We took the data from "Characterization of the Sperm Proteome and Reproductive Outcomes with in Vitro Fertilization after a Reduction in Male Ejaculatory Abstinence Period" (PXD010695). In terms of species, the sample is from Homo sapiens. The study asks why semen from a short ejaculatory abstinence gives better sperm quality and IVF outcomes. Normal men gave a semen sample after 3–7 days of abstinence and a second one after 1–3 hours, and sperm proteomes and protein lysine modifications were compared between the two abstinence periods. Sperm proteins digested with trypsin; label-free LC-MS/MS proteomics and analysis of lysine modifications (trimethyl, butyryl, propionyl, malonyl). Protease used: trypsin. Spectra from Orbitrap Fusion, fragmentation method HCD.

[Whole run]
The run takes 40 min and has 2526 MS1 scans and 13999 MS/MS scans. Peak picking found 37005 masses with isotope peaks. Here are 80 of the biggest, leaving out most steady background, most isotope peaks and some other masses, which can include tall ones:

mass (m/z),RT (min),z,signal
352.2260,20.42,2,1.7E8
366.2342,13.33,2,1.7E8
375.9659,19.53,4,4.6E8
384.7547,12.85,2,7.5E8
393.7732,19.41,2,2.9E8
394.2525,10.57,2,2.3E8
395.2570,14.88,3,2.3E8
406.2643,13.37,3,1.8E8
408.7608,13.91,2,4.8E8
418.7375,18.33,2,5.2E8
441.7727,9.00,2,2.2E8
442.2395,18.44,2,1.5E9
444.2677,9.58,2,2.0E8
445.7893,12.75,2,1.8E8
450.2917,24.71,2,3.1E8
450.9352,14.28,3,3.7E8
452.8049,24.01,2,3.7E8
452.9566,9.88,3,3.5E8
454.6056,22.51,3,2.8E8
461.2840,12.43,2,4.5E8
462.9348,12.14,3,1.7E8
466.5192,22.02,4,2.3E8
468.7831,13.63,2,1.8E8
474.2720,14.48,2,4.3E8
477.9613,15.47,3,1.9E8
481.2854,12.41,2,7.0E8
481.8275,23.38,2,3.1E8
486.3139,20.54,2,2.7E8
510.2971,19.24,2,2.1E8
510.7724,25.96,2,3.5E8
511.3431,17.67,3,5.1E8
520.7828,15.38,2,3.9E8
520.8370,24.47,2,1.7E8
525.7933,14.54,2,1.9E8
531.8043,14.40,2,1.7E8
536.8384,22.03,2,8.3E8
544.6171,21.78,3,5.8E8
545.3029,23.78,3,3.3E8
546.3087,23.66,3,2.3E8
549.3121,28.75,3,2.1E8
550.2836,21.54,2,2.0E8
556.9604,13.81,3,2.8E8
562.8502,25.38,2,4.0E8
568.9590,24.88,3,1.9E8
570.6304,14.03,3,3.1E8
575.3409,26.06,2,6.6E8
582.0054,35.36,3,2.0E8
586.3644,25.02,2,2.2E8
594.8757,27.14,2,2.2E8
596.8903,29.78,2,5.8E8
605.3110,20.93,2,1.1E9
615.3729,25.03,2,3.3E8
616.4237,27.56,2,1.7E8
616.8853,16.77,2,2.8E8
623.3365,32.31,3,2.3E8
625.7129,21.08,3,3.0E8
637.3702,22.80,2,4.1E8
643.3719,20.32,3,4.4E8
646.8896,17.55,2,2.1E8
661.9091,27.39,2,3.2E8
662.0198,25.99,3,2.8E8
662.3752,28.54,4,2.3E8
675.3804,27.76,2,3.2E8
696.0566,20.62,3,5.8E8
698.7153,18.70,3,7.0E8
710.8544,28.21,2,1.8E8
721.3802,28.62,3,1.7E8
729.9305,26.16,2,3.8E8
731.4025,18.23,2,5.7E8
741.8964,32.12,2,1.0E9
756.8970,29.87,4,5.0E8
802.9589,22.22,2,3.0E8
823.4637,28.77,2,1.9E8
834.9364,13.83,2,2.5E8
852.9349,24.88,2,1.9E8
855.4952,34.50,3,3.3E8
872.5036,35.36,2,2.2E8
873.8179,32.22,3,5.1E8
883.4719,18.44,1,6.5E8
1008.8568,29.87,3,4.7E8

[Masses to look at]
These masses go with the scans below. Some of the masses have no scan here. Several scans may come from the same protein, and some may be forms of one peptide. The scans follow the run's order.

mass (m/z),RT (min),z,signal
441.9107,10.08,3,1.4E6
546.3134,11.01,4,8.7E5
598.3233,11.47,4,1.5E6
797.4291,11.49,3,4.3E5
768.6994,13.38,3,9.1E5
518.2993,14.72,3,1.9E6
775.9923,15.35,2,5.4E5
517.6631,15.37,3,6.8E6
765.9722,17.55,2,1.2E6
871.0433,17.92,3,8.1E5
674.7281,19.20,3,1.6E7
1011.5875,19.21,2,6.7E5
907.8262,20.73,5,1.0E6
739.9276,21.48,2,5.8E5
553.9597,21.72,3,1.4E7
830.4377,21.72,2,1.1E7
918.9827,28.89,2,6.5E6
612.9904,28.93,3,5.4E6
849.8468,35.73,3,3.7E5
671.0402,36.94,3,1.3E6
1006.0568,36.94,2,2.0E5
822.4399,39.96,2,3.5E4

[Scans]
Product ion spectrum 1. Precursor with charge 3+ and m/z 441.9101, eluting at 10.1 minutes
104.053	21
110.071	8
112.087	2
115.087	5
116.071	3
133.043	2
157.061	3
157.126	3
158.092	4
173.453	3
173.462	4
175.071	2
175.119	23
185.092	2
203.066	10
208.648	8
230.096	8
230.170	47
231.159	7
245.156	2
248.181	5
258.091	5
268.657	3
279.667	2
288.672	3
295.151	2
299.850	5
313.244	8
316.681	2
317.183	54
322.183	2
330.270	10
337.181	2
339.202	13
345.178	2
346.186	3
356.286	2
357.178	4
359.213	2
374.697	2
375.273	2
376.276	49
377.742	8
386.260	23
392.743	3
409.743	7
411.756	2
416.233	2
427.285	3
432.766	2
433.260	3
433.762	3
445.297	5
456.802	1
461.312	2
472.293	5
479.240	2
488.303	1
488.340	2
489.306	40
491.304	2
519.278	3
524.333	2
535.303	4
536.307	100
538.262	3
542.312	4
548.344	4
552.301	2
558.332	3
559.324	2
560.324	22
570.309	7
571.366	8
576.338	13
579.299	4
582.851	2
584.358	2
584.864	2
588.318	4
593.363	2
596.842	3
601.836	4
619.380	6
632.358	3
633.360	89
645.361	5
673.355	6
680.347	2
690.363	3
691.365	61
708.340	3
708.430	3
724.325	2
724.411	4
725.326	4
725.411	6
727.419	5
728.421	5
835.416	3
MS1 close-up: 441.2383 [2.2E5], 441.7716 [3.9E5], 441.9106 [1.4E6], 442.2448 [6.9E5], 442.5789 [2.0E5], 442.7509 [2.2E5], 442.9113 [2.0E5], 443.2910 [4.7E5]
Assignment: MK(tmt)SDPC(cam)K(tmt)
Confidence: near certain
Peak labels: 104.053 = imm. M, 133.043 = imm. C(cam), 175.071 = SD-CO internal, 203.066 = SD internal, 230.096 = PC(cam)-CO internal, 230.170 = intact tag, 245.156 = b2^2+, 258.091 = PC(cam) internal, 268.657 = y2^2+, 279.667 = b3-H2O^2+, 288.672 = b3^2+, 317.183 = y3^2+, 337.181 = b4-H2O^2+, 346.186 = b4^2+, 374.697 = y4^2+, 376.276 = y1, 427.285 = K(tmt)S-H2O internal, 445.297 = K(tmt)S internal, 461.312 = a2, 489.306 = b2, 519.278 = y2-NH3, 536.307 = y2, 542.312 = K(tmt)SD-H2O internal, 548.344 = a3, 558.332 = b3-H2O, 560.324 = K(tmt)SD internal, 576.338 = b3, 596.842 = y6^2+, 633.360 = y3, 673.355 = b4-H2O, 691.365 = b4, 835.416 = y5

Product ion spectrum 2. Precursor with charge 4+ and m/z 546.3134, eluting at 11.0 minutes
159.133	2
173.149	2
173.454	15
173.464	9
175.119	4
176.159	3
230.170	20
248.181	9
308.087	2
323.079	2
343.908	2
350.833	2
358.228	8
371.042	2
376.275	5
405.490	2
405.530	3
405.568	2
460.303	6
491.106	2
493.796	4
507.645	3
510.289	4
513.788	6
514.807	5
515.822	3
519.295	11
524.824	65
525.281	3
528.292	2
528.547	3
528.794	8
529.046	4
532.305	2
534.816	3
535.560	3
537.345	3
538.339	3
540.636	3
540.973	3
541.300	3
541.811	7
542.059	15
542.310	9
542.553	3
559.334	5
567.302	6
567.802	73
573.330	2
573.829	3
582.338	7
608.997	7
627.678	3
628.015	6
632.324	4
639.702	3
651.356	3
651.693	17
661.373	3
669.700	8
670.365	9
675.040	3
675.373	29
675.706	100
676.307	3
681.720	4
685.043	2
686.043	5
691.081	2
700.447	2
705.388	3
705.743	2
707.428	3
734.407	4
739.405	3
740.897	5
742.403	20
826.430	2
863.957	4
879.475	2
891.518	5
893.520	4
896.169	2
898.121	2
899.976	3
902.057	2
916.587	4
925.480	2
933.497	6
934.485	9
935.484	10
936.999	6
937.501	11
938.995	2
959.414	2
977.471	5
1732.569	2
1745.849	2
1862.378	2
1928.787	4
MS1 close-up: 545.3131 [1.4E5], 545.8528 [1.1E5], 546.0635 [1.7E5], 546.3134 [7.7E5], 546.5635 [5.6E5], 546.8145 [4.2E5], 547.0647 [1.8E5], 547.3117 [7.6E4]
Assignment: (tmt)-AC(cam)SNK(tmt)DEK(tmt)GEK(tmt)
Confidence: near certain
Peak labels: 230.170 = intact tag, 376.275 = y1, 460.303 = y4^2+, 507.645 = y7^3+, 510.289 = b5^2+, 515.822 = y5-H2O^2+, 524.824 = y5^2+, 540.973 = b8^3+, 541.811 = precursor-H2O^4+, 542.059 = precursor-NH3^4+, 542.310 = precursor-NH3^4+ isotope, 567.802 = b6^2+, 573.330 = y6-H2O^2+, 573.829 = y6-NH3^2+, 582.338 = y6^2+, 628.015 = y10^3+, 632.324 = b7^2+

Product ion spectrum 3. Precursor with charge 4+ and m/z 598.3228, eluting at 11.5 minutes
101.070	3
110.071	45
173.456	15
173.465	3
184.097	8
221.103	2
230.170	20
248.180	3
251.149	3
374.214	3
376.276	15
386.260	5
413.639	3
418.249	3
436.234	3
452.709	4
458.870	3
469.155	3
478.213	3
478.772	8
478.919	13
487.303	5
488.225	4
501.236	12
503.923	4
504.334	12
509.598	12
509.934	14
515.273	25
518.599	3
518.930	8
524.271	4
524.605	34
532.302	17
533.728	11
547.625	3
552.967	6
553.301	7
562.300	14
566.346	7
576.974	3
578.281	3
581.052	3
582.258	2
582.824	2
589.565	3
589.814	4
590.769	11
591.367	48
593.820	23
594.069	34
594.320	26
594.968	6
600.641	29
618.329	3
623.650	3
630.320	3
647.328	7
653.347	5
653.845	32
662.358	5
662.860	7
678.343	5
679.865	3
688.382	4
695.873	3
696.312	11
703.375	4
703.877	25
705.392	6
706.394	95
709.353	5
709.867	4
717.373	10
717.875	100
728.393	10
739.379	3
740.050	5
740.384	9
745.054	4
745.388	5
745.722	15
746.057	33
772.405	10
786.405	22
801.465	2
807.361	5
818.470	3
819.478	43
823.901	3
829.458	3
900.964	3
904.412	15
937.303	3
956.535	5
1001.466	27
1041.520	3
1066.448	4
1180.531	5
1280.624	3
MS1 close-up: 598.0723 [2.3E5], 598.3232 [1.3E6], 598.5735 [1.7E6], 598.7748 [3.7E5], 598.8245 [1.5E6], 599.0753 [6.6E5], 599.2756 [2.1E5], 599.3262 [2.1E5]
Assignment: (tmt)-STC(cam)QK(tmt)ENQHLDSQK(tmt)
Confidence: near certain
Peak labels: 101.070 = imm. Q, 110.071 = imm. H, 230.170 = intact tag, 251.149 = HL internal, 376.276 = y1, 418.249 = b2, 478.772 = y6^2+, 487.303 = y2-NH3, 504.334 = y2, 524.605 = b9^3+, 532.302 = b5^2+, 562.300 = b10^3+, 578.281 = b3, 591.367 = y3, 593.820 = precursor-H2O^4+, 594.069 = precursor-NH3^4+, 594.320 = precursor-NH3^4+ isotope, 600.641 = b11^3+, 653.845 = b7^2+, 688.382 = y4-H2O, 706.394 = y4, 717.875 = b8^2+, 786.405 = b9^2+, 801.465 = y5-H2O, 819.478 = y5, 956.535 = y6

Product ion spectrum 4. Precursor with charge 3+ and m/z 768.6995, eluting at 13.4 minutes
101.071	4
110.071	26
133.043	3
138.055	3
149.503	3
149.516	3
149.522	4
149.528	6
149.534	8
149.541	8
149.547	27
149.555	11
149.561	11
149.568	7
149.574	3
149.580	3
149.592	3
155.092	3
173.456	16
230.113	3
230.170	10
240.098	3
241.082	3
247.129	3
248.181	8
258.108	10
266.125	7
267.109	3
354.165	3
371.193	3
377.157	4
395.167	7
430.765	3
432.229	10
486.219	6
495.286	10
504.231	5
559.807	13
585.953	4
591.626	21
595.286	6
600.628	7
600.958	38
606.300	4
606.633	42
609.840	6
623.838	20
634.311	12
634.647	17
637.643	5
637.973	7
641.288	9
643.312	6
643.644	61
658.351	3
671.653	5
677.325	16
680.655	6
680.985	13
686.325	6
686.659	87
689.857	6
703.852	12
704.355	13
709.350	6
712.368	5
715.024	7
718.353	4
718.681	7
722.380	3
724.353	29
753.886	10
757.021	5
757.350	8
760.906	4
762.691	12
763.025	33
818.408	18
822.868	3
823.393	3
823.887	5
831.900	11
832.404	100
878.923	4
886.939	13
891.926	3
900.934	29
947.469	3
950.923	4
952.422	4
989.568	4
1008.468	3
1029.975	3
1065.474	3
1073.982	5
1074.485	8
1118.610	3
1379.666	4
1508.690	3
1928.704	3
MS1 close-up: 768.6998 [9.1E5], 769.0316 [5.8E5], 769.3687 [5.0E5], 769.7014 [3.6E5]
Assignment: (tmt)-SDK(tmt)AEEQC(cam)QEHQELD
Confidence: near certain
Peak labels: 101.071 = imm. Q, 110.071 = imm. H, 133.043 = imm. C(cam), 230.170 = intact tag, 247.129 = y2, 371.193 = QEL internal, 377.157 = y6-NH3^2+, 395.167 = QEH internal, 430.765 = b4^2+, 432.229 = b2, 486.219 = y4-H2O, 495.286 = b5^2+, 504.231 = y4, 559.807 = b6^2+, 623.838 = b7^2+, 641.288 = y5, 703.852 = b8^2+, 704.355 = b8^2+ isotope, 762.691 = precursor-H2O^3+, 763.025 = precursor-NH3^3+, 823.393 = b10-H2O^2+, 823.887 = b10-NH3^2+, 832.404 = b10^2+, 891.926 = b11-H2O^2+, 900.934 = b11^2+, 989.568 = b5, 1118.610 = b6

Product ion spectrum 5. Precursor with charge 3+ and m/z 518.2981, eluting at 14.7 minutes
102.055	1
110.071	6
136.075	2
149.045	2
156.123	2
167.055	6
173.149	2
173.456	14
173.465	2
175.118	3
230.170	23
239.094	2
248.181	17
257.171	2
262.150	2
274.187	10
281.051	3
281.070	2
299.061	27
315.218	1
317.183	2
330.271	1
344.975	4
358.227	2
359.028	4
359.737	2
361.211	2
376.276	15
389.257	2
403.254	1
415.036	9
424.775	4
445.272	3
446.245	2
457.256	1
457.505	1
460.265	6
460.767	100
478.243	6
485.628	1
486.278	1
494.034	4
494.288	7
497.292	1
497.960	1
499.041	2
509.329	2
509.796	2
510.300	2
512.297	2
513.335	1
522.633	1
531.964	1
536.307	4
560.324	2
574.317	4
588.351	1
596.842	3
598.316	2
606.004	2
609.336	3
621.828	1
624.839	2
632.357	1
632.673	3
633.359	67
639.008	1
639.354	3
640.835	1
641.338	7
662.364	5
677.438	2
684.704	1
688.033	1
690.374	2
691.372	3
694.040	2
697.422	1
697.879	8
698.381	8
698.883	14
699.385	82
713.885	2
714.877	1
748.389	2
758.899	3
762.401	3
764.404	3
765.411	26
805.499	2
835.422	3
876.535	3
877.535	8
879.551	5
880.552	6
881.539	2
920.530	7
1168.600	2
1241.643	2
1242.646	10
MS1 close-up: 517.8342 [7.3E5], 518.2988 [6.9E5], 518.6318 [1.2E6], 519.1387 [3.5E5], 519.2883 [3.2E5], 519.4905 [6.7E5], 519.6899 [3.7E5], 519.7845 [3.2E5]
Compared with scan 1, this peptide measures about 229.16 Da heavier. Shared peaks include that scan's y1, y2, y3, y3^2+, y5 and y6^2+. Moved by the same mass, divided by the ion's charge: scan 1's b2^2+ to 359.737, b3 to 805.499, b3^2+ to 403.254, b4 to 920.530, b4^2+ to 460.767.
Assignment: (tmt)-MK(tmt)SDPC(cam)K(tmt)
Confidence: near certain
Peak labels: 230.170 = intact tag, 317.183 = y3^2+, 359.737 = b2^2+, 361.211 = b1, 376.276 = y1, 403.254 = b3^2+, 460.767 = b4^2+, 512.297 = precursor-H2O^3+, 536.307 = y2, 560.324 = K(tmt)SD internal, 596.842 = y6^2+, 633.359 = y3, 748.389 = y4, 805.499 = b3, 835.422 = y5, 920.530 = b4

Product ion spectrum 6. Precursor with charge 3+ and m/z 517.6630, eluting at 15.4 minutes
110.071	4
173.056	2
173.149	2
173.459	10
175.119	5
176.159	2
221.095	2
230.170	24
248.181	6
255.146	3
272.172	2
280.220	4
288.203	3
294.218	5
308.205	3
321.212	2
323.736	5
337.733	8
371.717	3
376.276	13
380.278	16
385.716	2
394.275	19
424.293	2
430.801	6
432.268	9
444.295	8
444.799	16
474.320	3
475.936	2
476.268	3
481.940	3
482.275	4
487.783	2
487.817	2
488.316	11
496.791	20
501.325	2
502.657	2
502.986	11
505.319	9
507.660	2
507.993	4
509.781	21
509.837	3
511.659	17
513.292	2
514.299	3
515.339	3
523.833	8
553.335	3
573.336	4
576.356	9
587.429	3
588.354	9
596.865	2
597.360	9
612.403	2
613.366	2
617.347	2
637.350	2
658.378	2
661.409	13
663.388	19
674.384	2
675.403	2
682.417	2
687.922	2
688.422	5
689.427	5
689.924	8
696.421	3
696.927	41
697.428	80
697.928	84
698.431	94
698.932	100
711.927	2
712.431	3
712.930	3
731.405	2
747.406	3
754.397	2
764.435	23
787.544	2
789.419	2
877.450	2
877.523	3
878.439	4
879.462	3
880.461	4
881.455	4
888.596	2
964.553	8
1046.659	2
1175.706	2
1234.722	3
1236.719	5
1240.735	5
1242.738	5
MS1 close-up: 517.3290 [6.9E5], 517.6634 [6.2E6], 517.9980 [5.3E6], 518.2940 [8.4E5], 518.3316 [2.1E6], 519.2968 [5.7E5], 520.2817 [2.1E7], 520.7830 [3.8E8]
Assignment: (tmt)-K(tmt)SLTSAEK(tmt)
Confidence: near certain
Peak labels: 230.170 = intact tag, 294.218 = b1^2+, 337.733 = b2^2+, 376.276 = y1, 394.275 = b3^2+, 444.799 = b4^2+, 488.316 = b5^2+, 505.319 = y2, 511.659 = precursor-H2O^3+, 523.833 = b6^2+, 576.356 = y3, 587.429 = b1, 588.354 = b7^2+, 663.388 = y4, 747.406 = y5-NH3, 764.435 = y5, 787.544 = b3, 877.523 = y6, 888.596 = b4, 964.553 = y7, 1046.659 = b6, 1175.706 = b7

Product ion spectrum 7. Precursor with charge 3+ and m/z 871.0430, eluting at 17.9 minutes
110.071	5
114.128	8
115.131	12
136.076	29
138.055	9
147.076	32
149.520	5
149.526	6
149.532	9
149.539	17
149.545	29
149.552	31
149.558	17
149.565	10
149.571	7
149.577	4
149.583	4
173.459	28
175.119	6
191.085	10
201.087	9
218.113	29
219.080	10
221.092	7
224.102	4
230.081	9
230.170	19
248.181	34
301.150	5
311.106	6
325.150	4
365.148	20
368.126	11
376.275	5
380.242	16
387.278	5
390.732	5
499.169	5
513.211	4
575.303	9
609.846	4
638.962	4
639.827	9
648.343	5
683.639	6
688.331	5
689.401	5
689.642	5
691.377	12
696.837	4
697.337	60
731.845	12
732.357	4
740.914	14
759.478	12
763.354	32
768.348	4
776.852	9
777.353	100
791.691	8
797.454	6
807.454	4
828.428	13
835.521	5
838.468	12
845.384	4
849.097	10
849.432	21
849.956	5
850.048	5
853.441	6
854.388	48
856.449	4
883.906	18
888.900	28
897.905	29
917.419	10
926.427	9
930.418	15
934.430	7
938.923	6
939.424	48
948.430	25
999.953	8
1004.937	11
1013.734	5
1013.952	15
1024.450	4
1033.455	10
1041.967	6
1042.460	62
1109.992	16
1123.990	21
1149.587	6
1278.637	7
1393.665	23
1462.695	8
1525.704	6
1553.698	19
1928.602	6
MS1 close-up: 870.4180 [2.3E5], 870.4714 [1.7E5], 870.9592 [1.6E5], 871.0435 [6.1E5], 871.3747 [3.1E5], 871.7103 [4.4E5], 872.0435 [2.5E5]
Assignment: (tmt)-GK(tmt)DTC(cam)EEDC(cam)PGSTMGYM(ox)AQ
Confidence: near certain
Peak labels: 136.076 = imm. Y, 147.076 = y1, 191.085 = M(ox)A-CO internal, 201.087 = y2-NH3, 218.113 = y2, 219.080 = M(ox)A internal, 221.092 = GY internal, 230.170 = intact tag, 301.150 = y3-CH4SO, 311.106 = YM(ox) internal, 365.148 = y3, 368.126 = GYM(ox) internal, 380.242 = b3^2+, 499.169 = MGYM(ox) internal, 575.303 = b6^2+, 639.827 = b7^2+, 688.331 = b8-H2O^2+, 697.337 = b8^2+, 759.478 = b3, 768.348 = b9-H2O^2+, 777.353 = b9^2+, 845.384 = b11-H2O^2+, 854.388 = b11^2+, 888.900 = b12-H2O^2+, 897.905 = b12^2+, 939.424 = b13-H2O^2+, 948.430 = b13^2+, 1004.937 = b14-H2O^2+, 1013.952 = b14^2+, 1033.455 = b15-H2O^2+, 1042.460 = b15^2+, 1123.990 = b16^2+, 1149.587 = b6, 1278.637 = b7, 1393.665 = b8, 1525.704 = a9, 1553.698 = b9

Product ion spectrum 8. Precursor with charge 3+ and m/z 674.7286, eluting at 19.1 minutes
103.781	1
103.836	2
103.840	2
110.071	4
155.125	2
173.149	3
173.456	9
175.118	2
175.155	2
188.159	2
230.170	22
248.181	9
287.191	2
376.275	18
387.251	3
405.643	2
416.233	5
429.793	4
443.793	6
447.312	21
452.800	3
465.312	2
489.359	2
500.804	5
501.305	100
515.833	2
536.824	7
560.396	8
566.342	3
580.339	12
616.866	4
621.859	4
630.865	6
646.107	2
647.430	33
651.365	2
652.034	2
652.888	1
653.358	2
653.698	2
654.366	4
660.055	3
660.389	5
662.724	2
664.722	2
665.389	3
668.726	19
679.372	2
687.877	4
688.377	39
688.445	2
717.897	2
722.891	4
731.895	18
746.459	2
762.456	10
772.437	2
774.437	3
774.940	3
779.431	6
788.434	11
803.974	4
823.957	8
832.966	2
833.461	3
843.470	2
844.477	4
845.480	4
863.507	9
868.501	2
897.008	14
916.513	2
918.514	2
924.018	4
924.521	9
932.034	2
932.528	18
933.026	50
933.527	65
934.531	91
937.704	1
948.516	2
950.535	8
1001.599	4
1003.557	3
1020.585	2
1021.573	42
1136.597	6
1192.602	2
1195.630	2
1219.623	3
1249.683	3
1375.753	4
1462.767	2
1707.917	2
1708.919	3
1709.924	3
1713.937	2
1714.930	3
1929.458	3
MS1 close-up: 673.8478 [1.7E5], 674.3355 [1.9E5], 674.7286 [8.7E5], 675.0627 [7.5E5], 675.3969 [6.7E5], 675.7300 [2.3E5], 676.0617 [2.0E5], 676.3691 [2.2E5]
Assignment: (tmt)-GEK(tmt)IN(deam)ASTDSLAK(tmt)
Confidence: near certain
Peak labels: 230.170 = intact tag, 287.191 = b1, 376.275 = y1, 387.251 = b3^2+, 416.233 = b2, 443.793 = b4^2+, 447.312 = y2, 501.305 = b5^2+, 536.824 = b6^2+, 560.396 = y3, 580.339 = b7^2+, 621.859 = b8-H2O^2+, 630.865 = b8^2+, 647.430 = y4, 668.726 = precursor-H2O^3+, 679.372 = b9-H2O^2+, 688.377 = b9^2+, 722.891 = b10-H2O^2+, 731.895 = b10^2+, 762.456 = y5, 779.431 = b11-H2O^2+, 788.434 = b11^2+, 803.974 = y11^2+, 823.957 = b12^2+, 863.507 = y6, 868.501 = y12^2+, 932.528 = y7-H2O, 950.535 = y7, 1001.599 = b5, 1003.557 = y8-H2O, 1021.573 = y8, 1136.597 = y9, 1249.683 = y10, 1375.753 = b9, 1462.767 = b10

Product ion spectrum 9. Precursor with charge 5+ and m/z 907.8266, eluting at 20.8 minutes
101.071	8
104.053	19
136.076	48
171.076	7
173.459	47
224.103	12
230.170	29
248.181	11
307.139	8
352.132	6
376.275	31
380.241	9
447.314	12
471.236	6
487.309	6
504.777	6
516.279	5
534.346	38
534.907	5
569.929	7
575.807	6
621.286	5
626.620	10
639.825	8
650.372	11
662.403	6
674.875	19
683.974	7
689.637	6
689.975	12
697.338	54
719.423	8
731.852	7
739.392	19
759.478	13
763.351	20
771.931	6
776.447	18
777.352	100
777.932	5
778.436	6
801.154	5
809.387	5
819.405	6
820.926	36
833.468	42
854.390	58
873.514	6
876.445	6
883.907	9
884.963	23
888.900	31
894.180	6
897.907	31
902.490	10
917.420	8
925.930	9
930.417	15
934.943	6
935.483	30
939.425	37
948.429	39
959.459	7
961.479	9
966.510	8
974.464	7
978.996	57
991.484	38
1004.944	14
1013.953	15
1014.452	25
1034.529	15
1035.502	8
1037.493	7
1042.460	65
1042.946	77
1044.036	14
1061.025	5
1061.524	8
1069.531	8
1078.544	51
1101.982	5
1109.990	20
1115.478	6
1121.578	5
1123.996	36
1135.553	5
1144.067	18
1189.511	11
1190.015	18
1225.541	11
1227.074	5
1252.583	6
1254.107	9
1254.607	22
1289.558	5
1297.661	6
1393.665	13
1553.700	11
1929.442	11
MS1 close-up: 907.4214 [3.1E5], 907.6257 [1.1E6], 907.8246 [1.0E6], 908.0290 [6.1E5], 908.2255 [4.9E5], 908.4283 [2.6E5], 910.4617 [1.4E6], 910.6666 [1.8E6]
Compared with scan 7, this peptide measures about 1923.99 Da heavier. The peaks in common include scan 7's b9, b9^2+, b11^2+, b12^2+, b13^2+, b14^2+, b15^2+ and b16^2+.
Assignment: (tmt)-GK(tmt)DTC(cam)EEDC(cam)PGSTMGYMAQSTQYEK(tmt)C(cam)GGGQSAK(tmt)
Confidence: near certain
Peak labels: 101.071 = imm. Q, 104.053 = imm. M, 136.076 = imm. Y, 230.170 = intact tag, 352.132 = MGY internal, 376.275 = y1, 380.241 = b3^2+, 447.314 = y2, 487.309 = EK(tmt) internal, 534.346 = y3, 639.825 = b7^2+, 650.372 = YEK(tmt) internal, 662.403 = y4, 697.338 = b8^2+, 719.423 = y5, 759.478 = b3, 776.447 = y6, 777.352 = b9^2+, 833.468 = y7, 854.390 = b11^2+, 888.900 = b12-H2O^2+, 897.907 = b12^2+, 939.425 = b13-H2O^2+, 948.429 = b13^2+, 1004.944 = b14-H2O^2+, 1013.953 = b14^2+, 1014.452 = b14^2+ isotope, 1042.460 = b15^2+, 1044.036 = y15^2+, 1115.478 = b16-NH3^2+, 1123.996 = b16^2+, 1189.511 = b17^2+, 1190.015 = b17^2+ isotope, 1393.665 = b8, 1553.700 = b9

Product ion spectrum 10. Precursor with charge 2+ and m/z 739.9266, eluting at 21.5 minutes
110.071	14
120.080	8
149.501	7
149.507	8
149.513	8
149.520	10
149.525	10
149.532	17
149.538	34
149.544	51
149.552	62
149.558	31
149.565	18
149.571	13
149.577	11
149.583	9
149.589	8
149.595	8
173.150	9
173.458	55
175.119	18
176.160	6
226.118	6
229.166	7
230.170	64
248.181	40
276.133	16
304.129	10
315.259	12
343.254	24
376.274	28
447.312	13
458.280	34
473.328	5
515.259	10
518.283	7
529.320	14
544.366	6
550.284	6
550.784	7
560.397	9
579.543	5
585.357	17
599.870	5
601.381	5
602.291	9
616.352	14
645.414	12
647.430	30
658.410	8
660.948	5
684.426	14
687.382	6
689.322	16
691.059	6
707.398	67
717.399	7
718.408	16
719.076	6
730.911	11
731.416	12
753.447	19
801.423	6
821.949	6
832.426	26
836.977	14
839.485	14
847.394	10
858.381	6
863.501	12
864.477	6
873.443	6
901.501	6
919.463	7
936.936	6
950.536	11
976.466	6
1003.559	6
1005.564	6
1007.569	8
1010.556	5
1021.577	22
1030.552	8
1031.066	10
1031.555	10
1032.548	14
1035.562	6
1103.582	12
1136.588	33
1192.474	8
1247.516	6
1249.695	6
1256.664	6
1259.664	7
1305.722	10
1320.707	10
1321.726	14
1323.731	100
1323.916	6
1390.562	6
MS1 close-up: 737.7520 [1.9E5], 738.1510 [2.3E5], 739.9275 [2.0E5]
Against scan 8, the neutral mass is about 543.33 Da lighter. Recurring here: that scan's y1, y2, y3, y4, y6, y7, y8 and y9. Moved by the same mass: scan 8's b5 to 458.280 (b2 here), b9 to 832.426 (b6 here).
Assignment: (tmt)-IN(deam)ASTDSLAK(tmt)
Confidence: near certain
Peak labels: 230.170 = intact tag, 315.259 = a1, 343.254 = b1, 376.274 = y1, 447.312 = y2, 458.280 = b2, 529.320 = b3, 560.397 = y3, 616.352 = b4, 647.430 = y4, 717.399 = b5, 731.416 = precursor-NH3^2+, 832.426 = b6, 863.501 = y6, 919.463 = b7, 950.536 = y7, 1003.559 = y8-H2O, 1021.577 = y8, 1032.548 = b8, 1103.582 = b9, 1136.588 = y9

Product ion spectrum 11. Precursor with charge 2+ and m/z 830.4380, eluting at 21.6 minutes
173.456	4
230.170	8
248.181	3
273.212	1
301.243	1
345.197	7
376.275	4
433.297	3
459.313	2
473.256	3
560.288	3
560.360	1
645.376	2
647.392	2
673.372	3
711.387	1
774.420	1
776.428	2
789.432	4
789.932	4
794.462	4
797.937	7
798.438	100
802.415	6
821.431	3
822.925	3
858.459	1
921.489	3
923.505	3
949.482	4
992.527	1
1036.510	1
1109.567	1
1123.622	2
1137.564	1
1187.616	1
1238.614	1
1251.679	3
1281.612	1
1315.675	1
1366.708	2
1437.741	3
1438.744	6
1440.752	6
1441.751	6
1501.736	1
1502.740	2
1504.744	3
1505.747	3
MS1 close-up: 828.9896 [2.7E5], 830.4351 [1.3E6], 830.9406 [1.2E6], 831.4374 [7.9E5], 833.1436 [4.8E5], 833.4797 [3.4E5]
Assignment: (tmt)-N(deam)QSLEFSTM(ox)K(tmt)
Confidence: near certain
Peak labels: 230.170 = intact tag, 345.197 = b1, 376.275 = y1, 459.313 = y2-CH4SO, 473.256 = b2, 560.288 = b3, 560.360 = y3-CH4SO, 645.376 = a4, 647.392 = y4-CH4SO, 673.372 = b4, 711.387 = y4, 774.420 = a5, 794.462 = y5-CH4SO, 798.438 = precursor-CH4SO^2+, 802.415 = b5, 821.431 = precursor-H2O^2+, 858.459 = y5, 921.489 = a6, 923.505 = y6-CH4SO, 949.482 = b6, 1036.510 = b7, 1109.567 = a8, 1123.622 = y8-CH4SO, 1137.564 = b8, 1187.616 = y8, 1251.679 = y9-CH4SO, 1315.675 = y9

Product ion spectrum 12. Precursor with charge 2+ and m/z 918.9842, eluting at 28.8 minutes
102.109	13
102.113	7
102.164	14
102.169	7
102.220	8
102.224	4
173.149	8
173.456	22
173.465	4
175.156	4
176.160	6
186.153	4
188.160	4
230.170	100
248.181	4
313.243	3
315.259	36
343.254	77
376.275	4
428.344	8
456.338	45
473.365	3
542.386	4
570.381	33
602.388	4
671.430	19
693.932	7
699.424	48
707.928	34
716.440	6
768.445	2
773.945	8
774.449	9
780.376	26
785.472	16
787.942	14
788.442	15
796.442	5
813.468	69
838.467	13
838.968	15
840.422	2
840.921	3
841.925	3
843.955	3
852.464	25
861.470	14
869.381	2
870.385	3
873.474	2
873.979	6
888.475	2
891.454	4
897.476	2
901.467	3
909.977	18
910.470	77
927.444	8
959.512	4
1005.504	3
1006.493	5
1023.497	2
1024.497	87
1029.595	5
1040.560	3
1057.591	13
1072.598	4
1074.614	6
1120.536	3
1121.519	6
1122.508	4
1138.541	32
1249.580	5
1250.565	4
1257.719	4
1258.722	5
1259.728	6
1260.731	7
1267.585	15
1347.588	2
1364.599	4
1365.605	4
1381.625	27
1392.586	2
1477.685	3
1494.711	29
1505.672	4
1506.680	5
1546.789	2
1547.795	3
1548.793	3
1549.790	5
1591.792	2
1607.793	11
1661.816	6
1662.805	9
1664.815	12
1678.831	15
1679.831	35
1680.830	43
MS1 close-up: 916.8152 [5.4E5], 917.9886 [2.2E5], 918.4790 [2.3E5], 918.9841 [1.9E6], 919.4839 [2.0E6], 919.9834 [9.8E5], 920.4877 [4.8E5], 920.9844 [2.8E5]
Assignment: (tmt)-LLNENPFK(tmt)C(cam)ED
Confidence: near certain
Peak labels: 230.170 = intact tag, 315.259 = a1, 343.254 = b1, 428.344 = a2, 456.338 = b2, 542.386 = a3, 570.381 = b3, 602.388 = PFK(tmt) internal, 671.430 = a4, 699.424 = b4, 707.928 = b8^2+, 780.376 = y4, 785.472 = a5, 787.942 = b9^2+, 788.442 = b9^2+ isotope, 796.442 = b5-NH3, 813.468 = b5, 843.955 = b10-NH3^2+, 852.464 = b10^2+, 891.454 = PFK(tmt)C(cam)E internal, 909.977 = precursor-H2O^2+, 910.470 = precursor-NH3^2+, 927.444 = y5, 1006.493 = y6-H2O, 1024.497 = y6, 1029.595 = a7, 1040.560 = b7-NH3, 1057.591 = b7, 1120.536 = y7-H2O, 1121.519 = y7-NH3, 1138.541 = y7, 1249.580 = y8-H2O, 1250.565 = y8-NH3, 1267.585 = y8, 1364.599 = y9-NH3, 1365.605 = y9-NH3 isotope, 1381.625 = y9, 1477.685 = y10-NH3, 1494.711 = y10

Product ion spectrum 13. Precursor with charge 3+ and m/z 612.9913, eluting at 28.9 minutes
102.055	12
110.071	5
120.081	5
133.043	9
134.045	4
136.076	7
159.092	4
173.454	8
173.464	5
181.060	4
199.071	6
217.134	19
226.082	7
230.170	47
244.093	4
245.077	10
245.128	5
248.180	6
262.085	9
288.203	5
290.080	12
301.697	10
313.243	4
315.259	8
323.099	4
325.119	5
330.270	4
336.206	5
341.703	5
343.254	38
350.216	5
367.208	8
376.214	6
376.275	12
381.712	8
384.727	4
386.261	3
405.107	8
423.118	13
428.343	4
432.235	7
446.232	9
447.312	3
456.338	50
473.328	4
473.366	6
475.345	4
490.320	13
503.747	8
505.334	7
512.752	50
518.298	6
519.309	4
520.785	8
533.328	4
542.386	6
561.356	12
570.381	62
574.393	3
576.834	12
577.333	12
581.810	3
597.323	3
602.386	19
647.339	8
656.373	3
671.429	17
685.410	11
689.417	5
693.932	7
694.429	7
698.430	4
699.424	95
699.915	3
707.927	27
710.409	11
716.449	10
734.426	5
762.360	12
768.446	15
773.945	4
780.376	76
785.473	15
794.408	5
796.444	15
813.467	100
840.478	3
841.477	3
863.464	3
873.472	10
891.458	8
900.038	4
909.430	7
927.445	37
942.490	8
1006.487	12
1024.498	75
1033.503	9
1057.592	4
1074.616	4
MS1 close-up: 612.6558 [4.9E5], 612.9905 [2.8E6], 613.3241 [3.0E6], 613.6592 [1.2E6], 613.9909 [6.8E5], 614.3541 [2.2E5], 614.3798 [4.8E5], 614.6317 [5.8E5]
Same neutral mass as scan 12, at another charge and at about the same time. Shared peaks include that scan's b3, b4, b5, b7, b8^2+, y4, y5 and y6.
Assignment: (tmt)-LLNENPFK(tmt)C(cam)ED
Confidence: near certain
Peak labels: 102.055 = imm. E, 120.081 = imm. F, 133.043 = imm. C(cam), 134.045 = y1, 217.134 = PF-CO internal, 226.082 = NE-H2O internal, 230.170 = intact tag, 244.093 = NE internal, 245.077 = y2-H2O, 245.128 = PF internal, 262.085 = C(cam)E-CO internal, 290.080 = C(cam)E internal, 315.259 = a1, 343.254 = b1, 405.107 = y3-H2O, 423.118 = y3, 428.343 = a2, 456.338 = b2, 503.747 = y6-H2O^2+, 505.334 = FK(tmt) internal, 512.752 = y6^2+, 518.298 = K(tmt)C(cam) internal, 542.386 = a3, 570.381 = b3, 602.386 = PFK(tmt) internal, 647.339 = K(tmt)C(cam)E internal, 671.429 = a4, 699.424 = b4, 707.927 = b8^2+, 762.360 = y4-H2O, 780.376 = y4, 785.473 = a5, 794.408 = FK(tmt)C(cam)E internal, 796.444 = b5-NH3, 813.467 = b5, 891.458 = PFK(tmt)C(cam)E internal, 909.430 = y5-H2O, 927.445 = y5, 1006.487 = y6-H2O, 1024.498 = y6, 1057.592 = b7

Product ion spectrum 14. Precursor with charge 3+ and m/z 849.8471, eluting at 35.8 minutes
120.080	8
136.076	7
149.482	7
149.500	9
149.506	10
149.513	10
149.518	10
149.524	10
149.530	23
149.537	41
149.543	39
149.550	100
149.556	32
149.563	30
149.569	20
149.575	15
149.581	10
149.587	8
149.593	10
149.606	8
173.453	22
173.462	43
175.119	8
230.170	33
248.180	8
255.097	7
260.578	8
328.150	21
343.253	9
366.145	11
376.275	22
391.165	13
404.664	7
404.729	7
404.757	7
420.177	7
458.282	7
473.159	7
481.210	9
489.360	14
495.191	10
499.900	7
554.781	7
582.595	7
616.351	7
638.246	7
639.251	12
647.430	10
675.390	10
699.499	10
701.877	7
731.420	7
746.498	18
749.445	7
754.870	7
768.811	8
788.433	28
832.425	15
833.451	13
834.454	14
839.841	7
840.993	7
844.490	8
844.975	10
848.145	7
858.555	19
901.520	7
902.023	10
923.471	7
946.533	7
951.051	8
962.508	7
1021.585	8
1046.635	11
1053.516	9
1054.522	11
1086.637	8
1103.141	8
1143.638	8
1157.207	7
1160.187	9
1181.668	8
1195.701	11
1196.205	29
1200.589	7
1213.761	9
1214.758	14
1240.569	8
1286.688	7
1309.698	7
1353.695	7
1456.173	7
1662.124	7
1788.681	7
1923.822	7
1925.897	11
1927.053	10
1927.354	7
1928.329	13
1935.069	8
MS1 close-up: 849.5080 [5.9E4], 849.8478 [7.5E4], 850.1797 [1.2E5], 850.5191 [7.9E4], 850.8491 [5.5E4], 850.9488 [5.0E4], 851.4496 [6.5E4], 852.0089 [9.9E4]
Compared with scan 10, this peptide measures about 1068.68 Da heavier. Recurring here: that scan's b1, b2, b4, b6 and y1.
Assignment: (tmt)-IN(deam)ASTDSLAK(tmt)DLIVSALK(tmt)
Confidence: near certain
Peak labels: 230.170 = intact tag, 343.253 = b1, 376.275 = y1, 458.282 = b2, 489.360 = y2, 616.351 = b4, 647.430 = y4, 746.498 = y5, 788.433 = b11^2+, 832.425 = b6, 844.975 = b12^2+, 858.555 = y12^2+, 901.520 = b13^2+, 902.023 = b13^2+ isotope, 951.051 = b14^2+, 1086.637 = b17^2+, 1103.141 = y17^2+

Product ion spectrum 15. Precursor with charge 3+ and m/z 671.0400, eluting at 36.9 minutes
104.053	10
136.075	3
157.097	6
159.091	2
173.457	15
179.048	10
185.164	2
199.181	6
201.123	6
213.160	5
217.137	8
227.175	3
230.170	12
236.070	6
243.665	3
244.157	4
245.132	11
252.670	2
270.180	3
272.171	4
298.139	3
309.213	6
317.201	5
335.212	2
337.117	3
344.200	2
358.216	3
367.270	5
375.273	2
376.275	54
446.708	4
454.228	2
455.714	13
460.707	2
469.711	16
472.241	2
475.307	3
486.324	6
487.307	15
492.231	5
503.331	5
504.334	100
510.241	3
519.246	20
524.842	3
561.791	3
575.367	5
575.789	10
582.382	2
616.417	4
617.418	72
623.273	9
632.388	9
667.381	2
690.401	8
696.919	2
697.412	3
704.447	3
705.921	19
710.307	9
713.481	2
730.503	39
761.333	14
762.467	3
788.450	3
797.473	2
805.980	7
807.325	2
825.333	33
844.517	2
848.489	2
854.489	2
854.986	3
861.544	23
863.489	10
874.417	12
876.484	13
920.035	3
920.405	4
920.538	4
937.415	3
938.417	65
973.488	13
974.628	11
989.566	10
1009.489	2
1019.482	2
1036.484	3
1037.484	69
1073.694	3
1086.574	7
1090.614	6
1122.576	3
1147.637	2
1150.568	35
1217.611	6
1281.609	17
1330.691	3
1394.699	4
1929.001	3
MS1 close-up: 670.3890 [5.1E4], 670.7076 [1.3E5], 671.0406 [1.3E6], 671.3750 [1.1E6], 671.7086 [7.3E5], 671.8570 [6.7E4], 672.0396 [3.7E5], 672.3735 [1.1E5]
Assignment: (tmt)-M(ox)DMSN(deam)IVLMLIQK(tmt)
Confidence: near certain
Peak labels: 104.053 = imm. M, 185.164 = IV-CO internal, 199.181 = LI-CO internal, 213.160 = IV internal, 217.137 = LM-CO internal, 227.175 = LI internal, 230.170 = intact tag, 244.157 = y2-NH3^2+, 245.132 = LM internal, 252.670 = y2^2+, 309.213 = y3^2+, 344.200 = VLM internal, 358.216 = LML internal, 376.275 = y1, 486.324 = y2-H2O, 487.307 = y2-NH3, 492.231 = b2, 504.334 = y2, 617.418 = y3, 623.273 = b3, 710.307 = b4, 713.481 = y4-NH3, 730.503 = y4, 761.333 = b5-CH4SO, 807.325 = b5-H2O, 825.333 = b5, 844.517 = y5-NH3, 861.544 = y5, 874.417 = b6-CH4SO, 920.405 = b6-H2O, 938.417 = b6, 973.488 = b7-CH4SO, 974.628 = y6, 1009.489 = a7, 1019.482 = b7-H2O, 1037.484 = b7, 1073.694 = y7, 1086.574 = b8-CH4SO, 1122.576 = a8, 1150.568 = b8, 1217.611 = b9-CH4SO, 1281.609 = b9, 1330.691 = b10-CH4SO, 1394.699 = b10

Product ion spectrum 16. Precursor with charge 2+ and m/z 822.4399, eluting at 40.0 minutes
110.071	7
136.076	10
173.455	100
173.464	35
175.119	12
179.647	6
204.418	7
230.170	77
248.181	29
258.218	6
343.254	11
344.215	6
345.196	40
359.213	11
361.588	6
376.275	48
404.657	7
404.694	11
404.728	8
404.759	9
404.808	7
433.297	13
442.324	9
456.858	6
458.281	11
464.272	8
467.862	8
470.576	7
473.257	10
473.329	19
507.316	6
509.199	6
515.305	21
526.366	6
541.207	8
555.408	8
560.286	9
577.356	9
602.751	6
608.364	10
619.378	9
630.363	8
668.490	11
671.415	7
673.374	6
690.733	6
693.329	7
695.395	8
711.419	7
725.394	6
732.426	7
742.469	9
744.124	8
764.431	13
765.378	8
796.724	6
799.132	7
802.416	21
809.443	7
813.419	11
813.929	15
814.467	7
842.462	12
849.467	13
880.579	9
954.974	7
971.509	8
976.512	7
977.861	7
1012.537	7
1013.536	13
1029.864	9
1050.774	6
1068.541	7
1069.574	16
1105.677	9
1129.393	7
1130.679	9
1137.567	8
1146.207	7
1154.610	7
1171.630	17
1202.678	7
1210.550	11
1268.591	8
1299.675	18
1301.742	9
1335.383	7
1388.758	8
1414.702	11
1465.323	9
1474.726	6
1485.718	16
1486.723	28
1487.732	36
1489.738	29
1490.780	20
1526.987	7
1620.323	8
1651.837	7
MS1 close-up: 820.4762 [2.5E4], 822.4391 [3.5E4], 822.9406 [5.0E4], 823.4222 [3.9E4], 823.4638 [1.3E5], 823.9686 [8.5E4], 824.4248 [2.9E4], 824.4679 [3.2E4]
Against scan 11, this peptide measures about 16.00 Da lighter. The peaks in common include that scan's b1, b2, b3, b4, b5, b8 and y1. Shifted by that mass: scan 11's y4 to 695.395, y5 to 842.462, y8 to 1171.630, y9 to 1299.675.
Assignment: (tmt)-N(deam)QSLEFSTMK(tmt)
Confidence: near certain
Peak labels: 230.170 = intact tag, 345.196 = b1, 376.275 = y1, 473.257 = b2, 507.316 = y2, 560.286 = b3, 608.364 = y3, 673.374 = b4, 695.395 = y4, 802.416 = b5, 813.419 = precursor-H2O^2+, 813.929 = precursor-NH3^2+, 842.462 = y5, 971.509 = y6, 1137.567 = b8, 1154.610 = y8-NH3, 1171.630 = y8, 1268.591 = b9, 1299.675 = y9

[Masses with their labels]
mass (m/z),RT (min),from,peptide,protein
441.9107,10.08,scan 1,MK(tmt)SDPC(cam)K(tmt),AKAP4
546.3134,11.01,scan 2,(tmt)-AC(cam)SNK(tmt)DEK(tmt)GEK(tmt),AKAP4
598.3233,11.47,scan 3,(tmt)-STC(cam)QK(tmt)ENQHLDSQK(tmt),AKAP4
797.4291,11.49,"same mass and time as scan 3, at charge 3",(tmt)-STC(cam)QK(tmt)ENQHLDSQK(tmt),AKAP4
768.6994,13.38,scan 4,(tmt)-SDK(tmt)AEEQC(cam)QEHQELD,AKAP4
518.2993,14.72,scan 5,(tmt)-MK(tmt)SDPC(cam)K(tmt),AKAP4
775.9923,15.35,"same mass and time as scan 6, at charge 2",(tmt)-K(tmt)SLTSAEK(tmt),AKAP4
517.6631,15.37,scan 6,(tmt)-K(tmt)SLTSAEK(tmt),AKAP4
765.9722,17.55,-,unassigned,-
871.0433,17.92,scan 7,(tmt)-GK(tmt)DTC(cam)EEDC(cam)PGSTMGYM(ox)AQ,AKAP4
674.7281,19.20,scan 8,(tmt)-GEK(tmt)IN(deam)ASTDSLAK(tmt),AKAP4
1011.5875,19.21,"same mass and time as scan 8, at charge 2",(tmt)-GEK(tmt)IN(deam)ASTDSLAK(tmt),AKAP4
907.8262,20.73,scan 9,(tmt)-GK(tmt)DTC(cam)EEDC(cam)PGSTMGYMAQSTQYEK(tmt)C(cam)GGGQSAK(tmt),AKAP4
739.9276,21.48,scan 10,(tmt)-IN(deam)ASTDSLAK(tmt),AKAP4
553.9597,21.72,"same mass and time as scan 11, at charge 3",(tmt)-N(deam)QSLEFSTM(ox)K(tmt),AKAP4
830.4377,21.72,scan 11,(tmt)-N(deam)QSLEFSTM(ox)K(tmt),AKAP4
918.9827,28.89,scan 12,(tmt)-LLNENPFK(tmt)C(cam)ED,AKAP4
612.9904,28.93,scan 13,(tmt)-LLNENPFK(tmt)C(cam)ED,AKAP4
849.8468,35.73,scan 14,(tmt)-IN(deam)ASTDSLAK(tmt)DLIVSALK(tmt),AKAP4
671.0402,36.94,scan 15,(tmt)-M(ox)DMSN(deam)IVLMLIQK(tmt),AKAP4
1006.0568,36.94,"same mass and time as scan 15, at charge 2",(tmt)-M(ox)DMSN(deam)IVLMLIQK(tmt),AKAP4
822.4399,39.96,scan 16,(tmt)-N(deam)QSLEFSTMK(tmt),AKAP4

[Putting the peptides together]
- Scans 1, 2, 3, 4, 5, 6, 7, 8, 9, 10, 11, 12, 13, 14, 15 and 16: 13 peptides of A-kinase anchor protein 4 (AKAP4, Q5JQC9). These scans cover residues 462-471, 482-495, 522-550, 562-594, 610-647 and 670-684 of its 854 residues.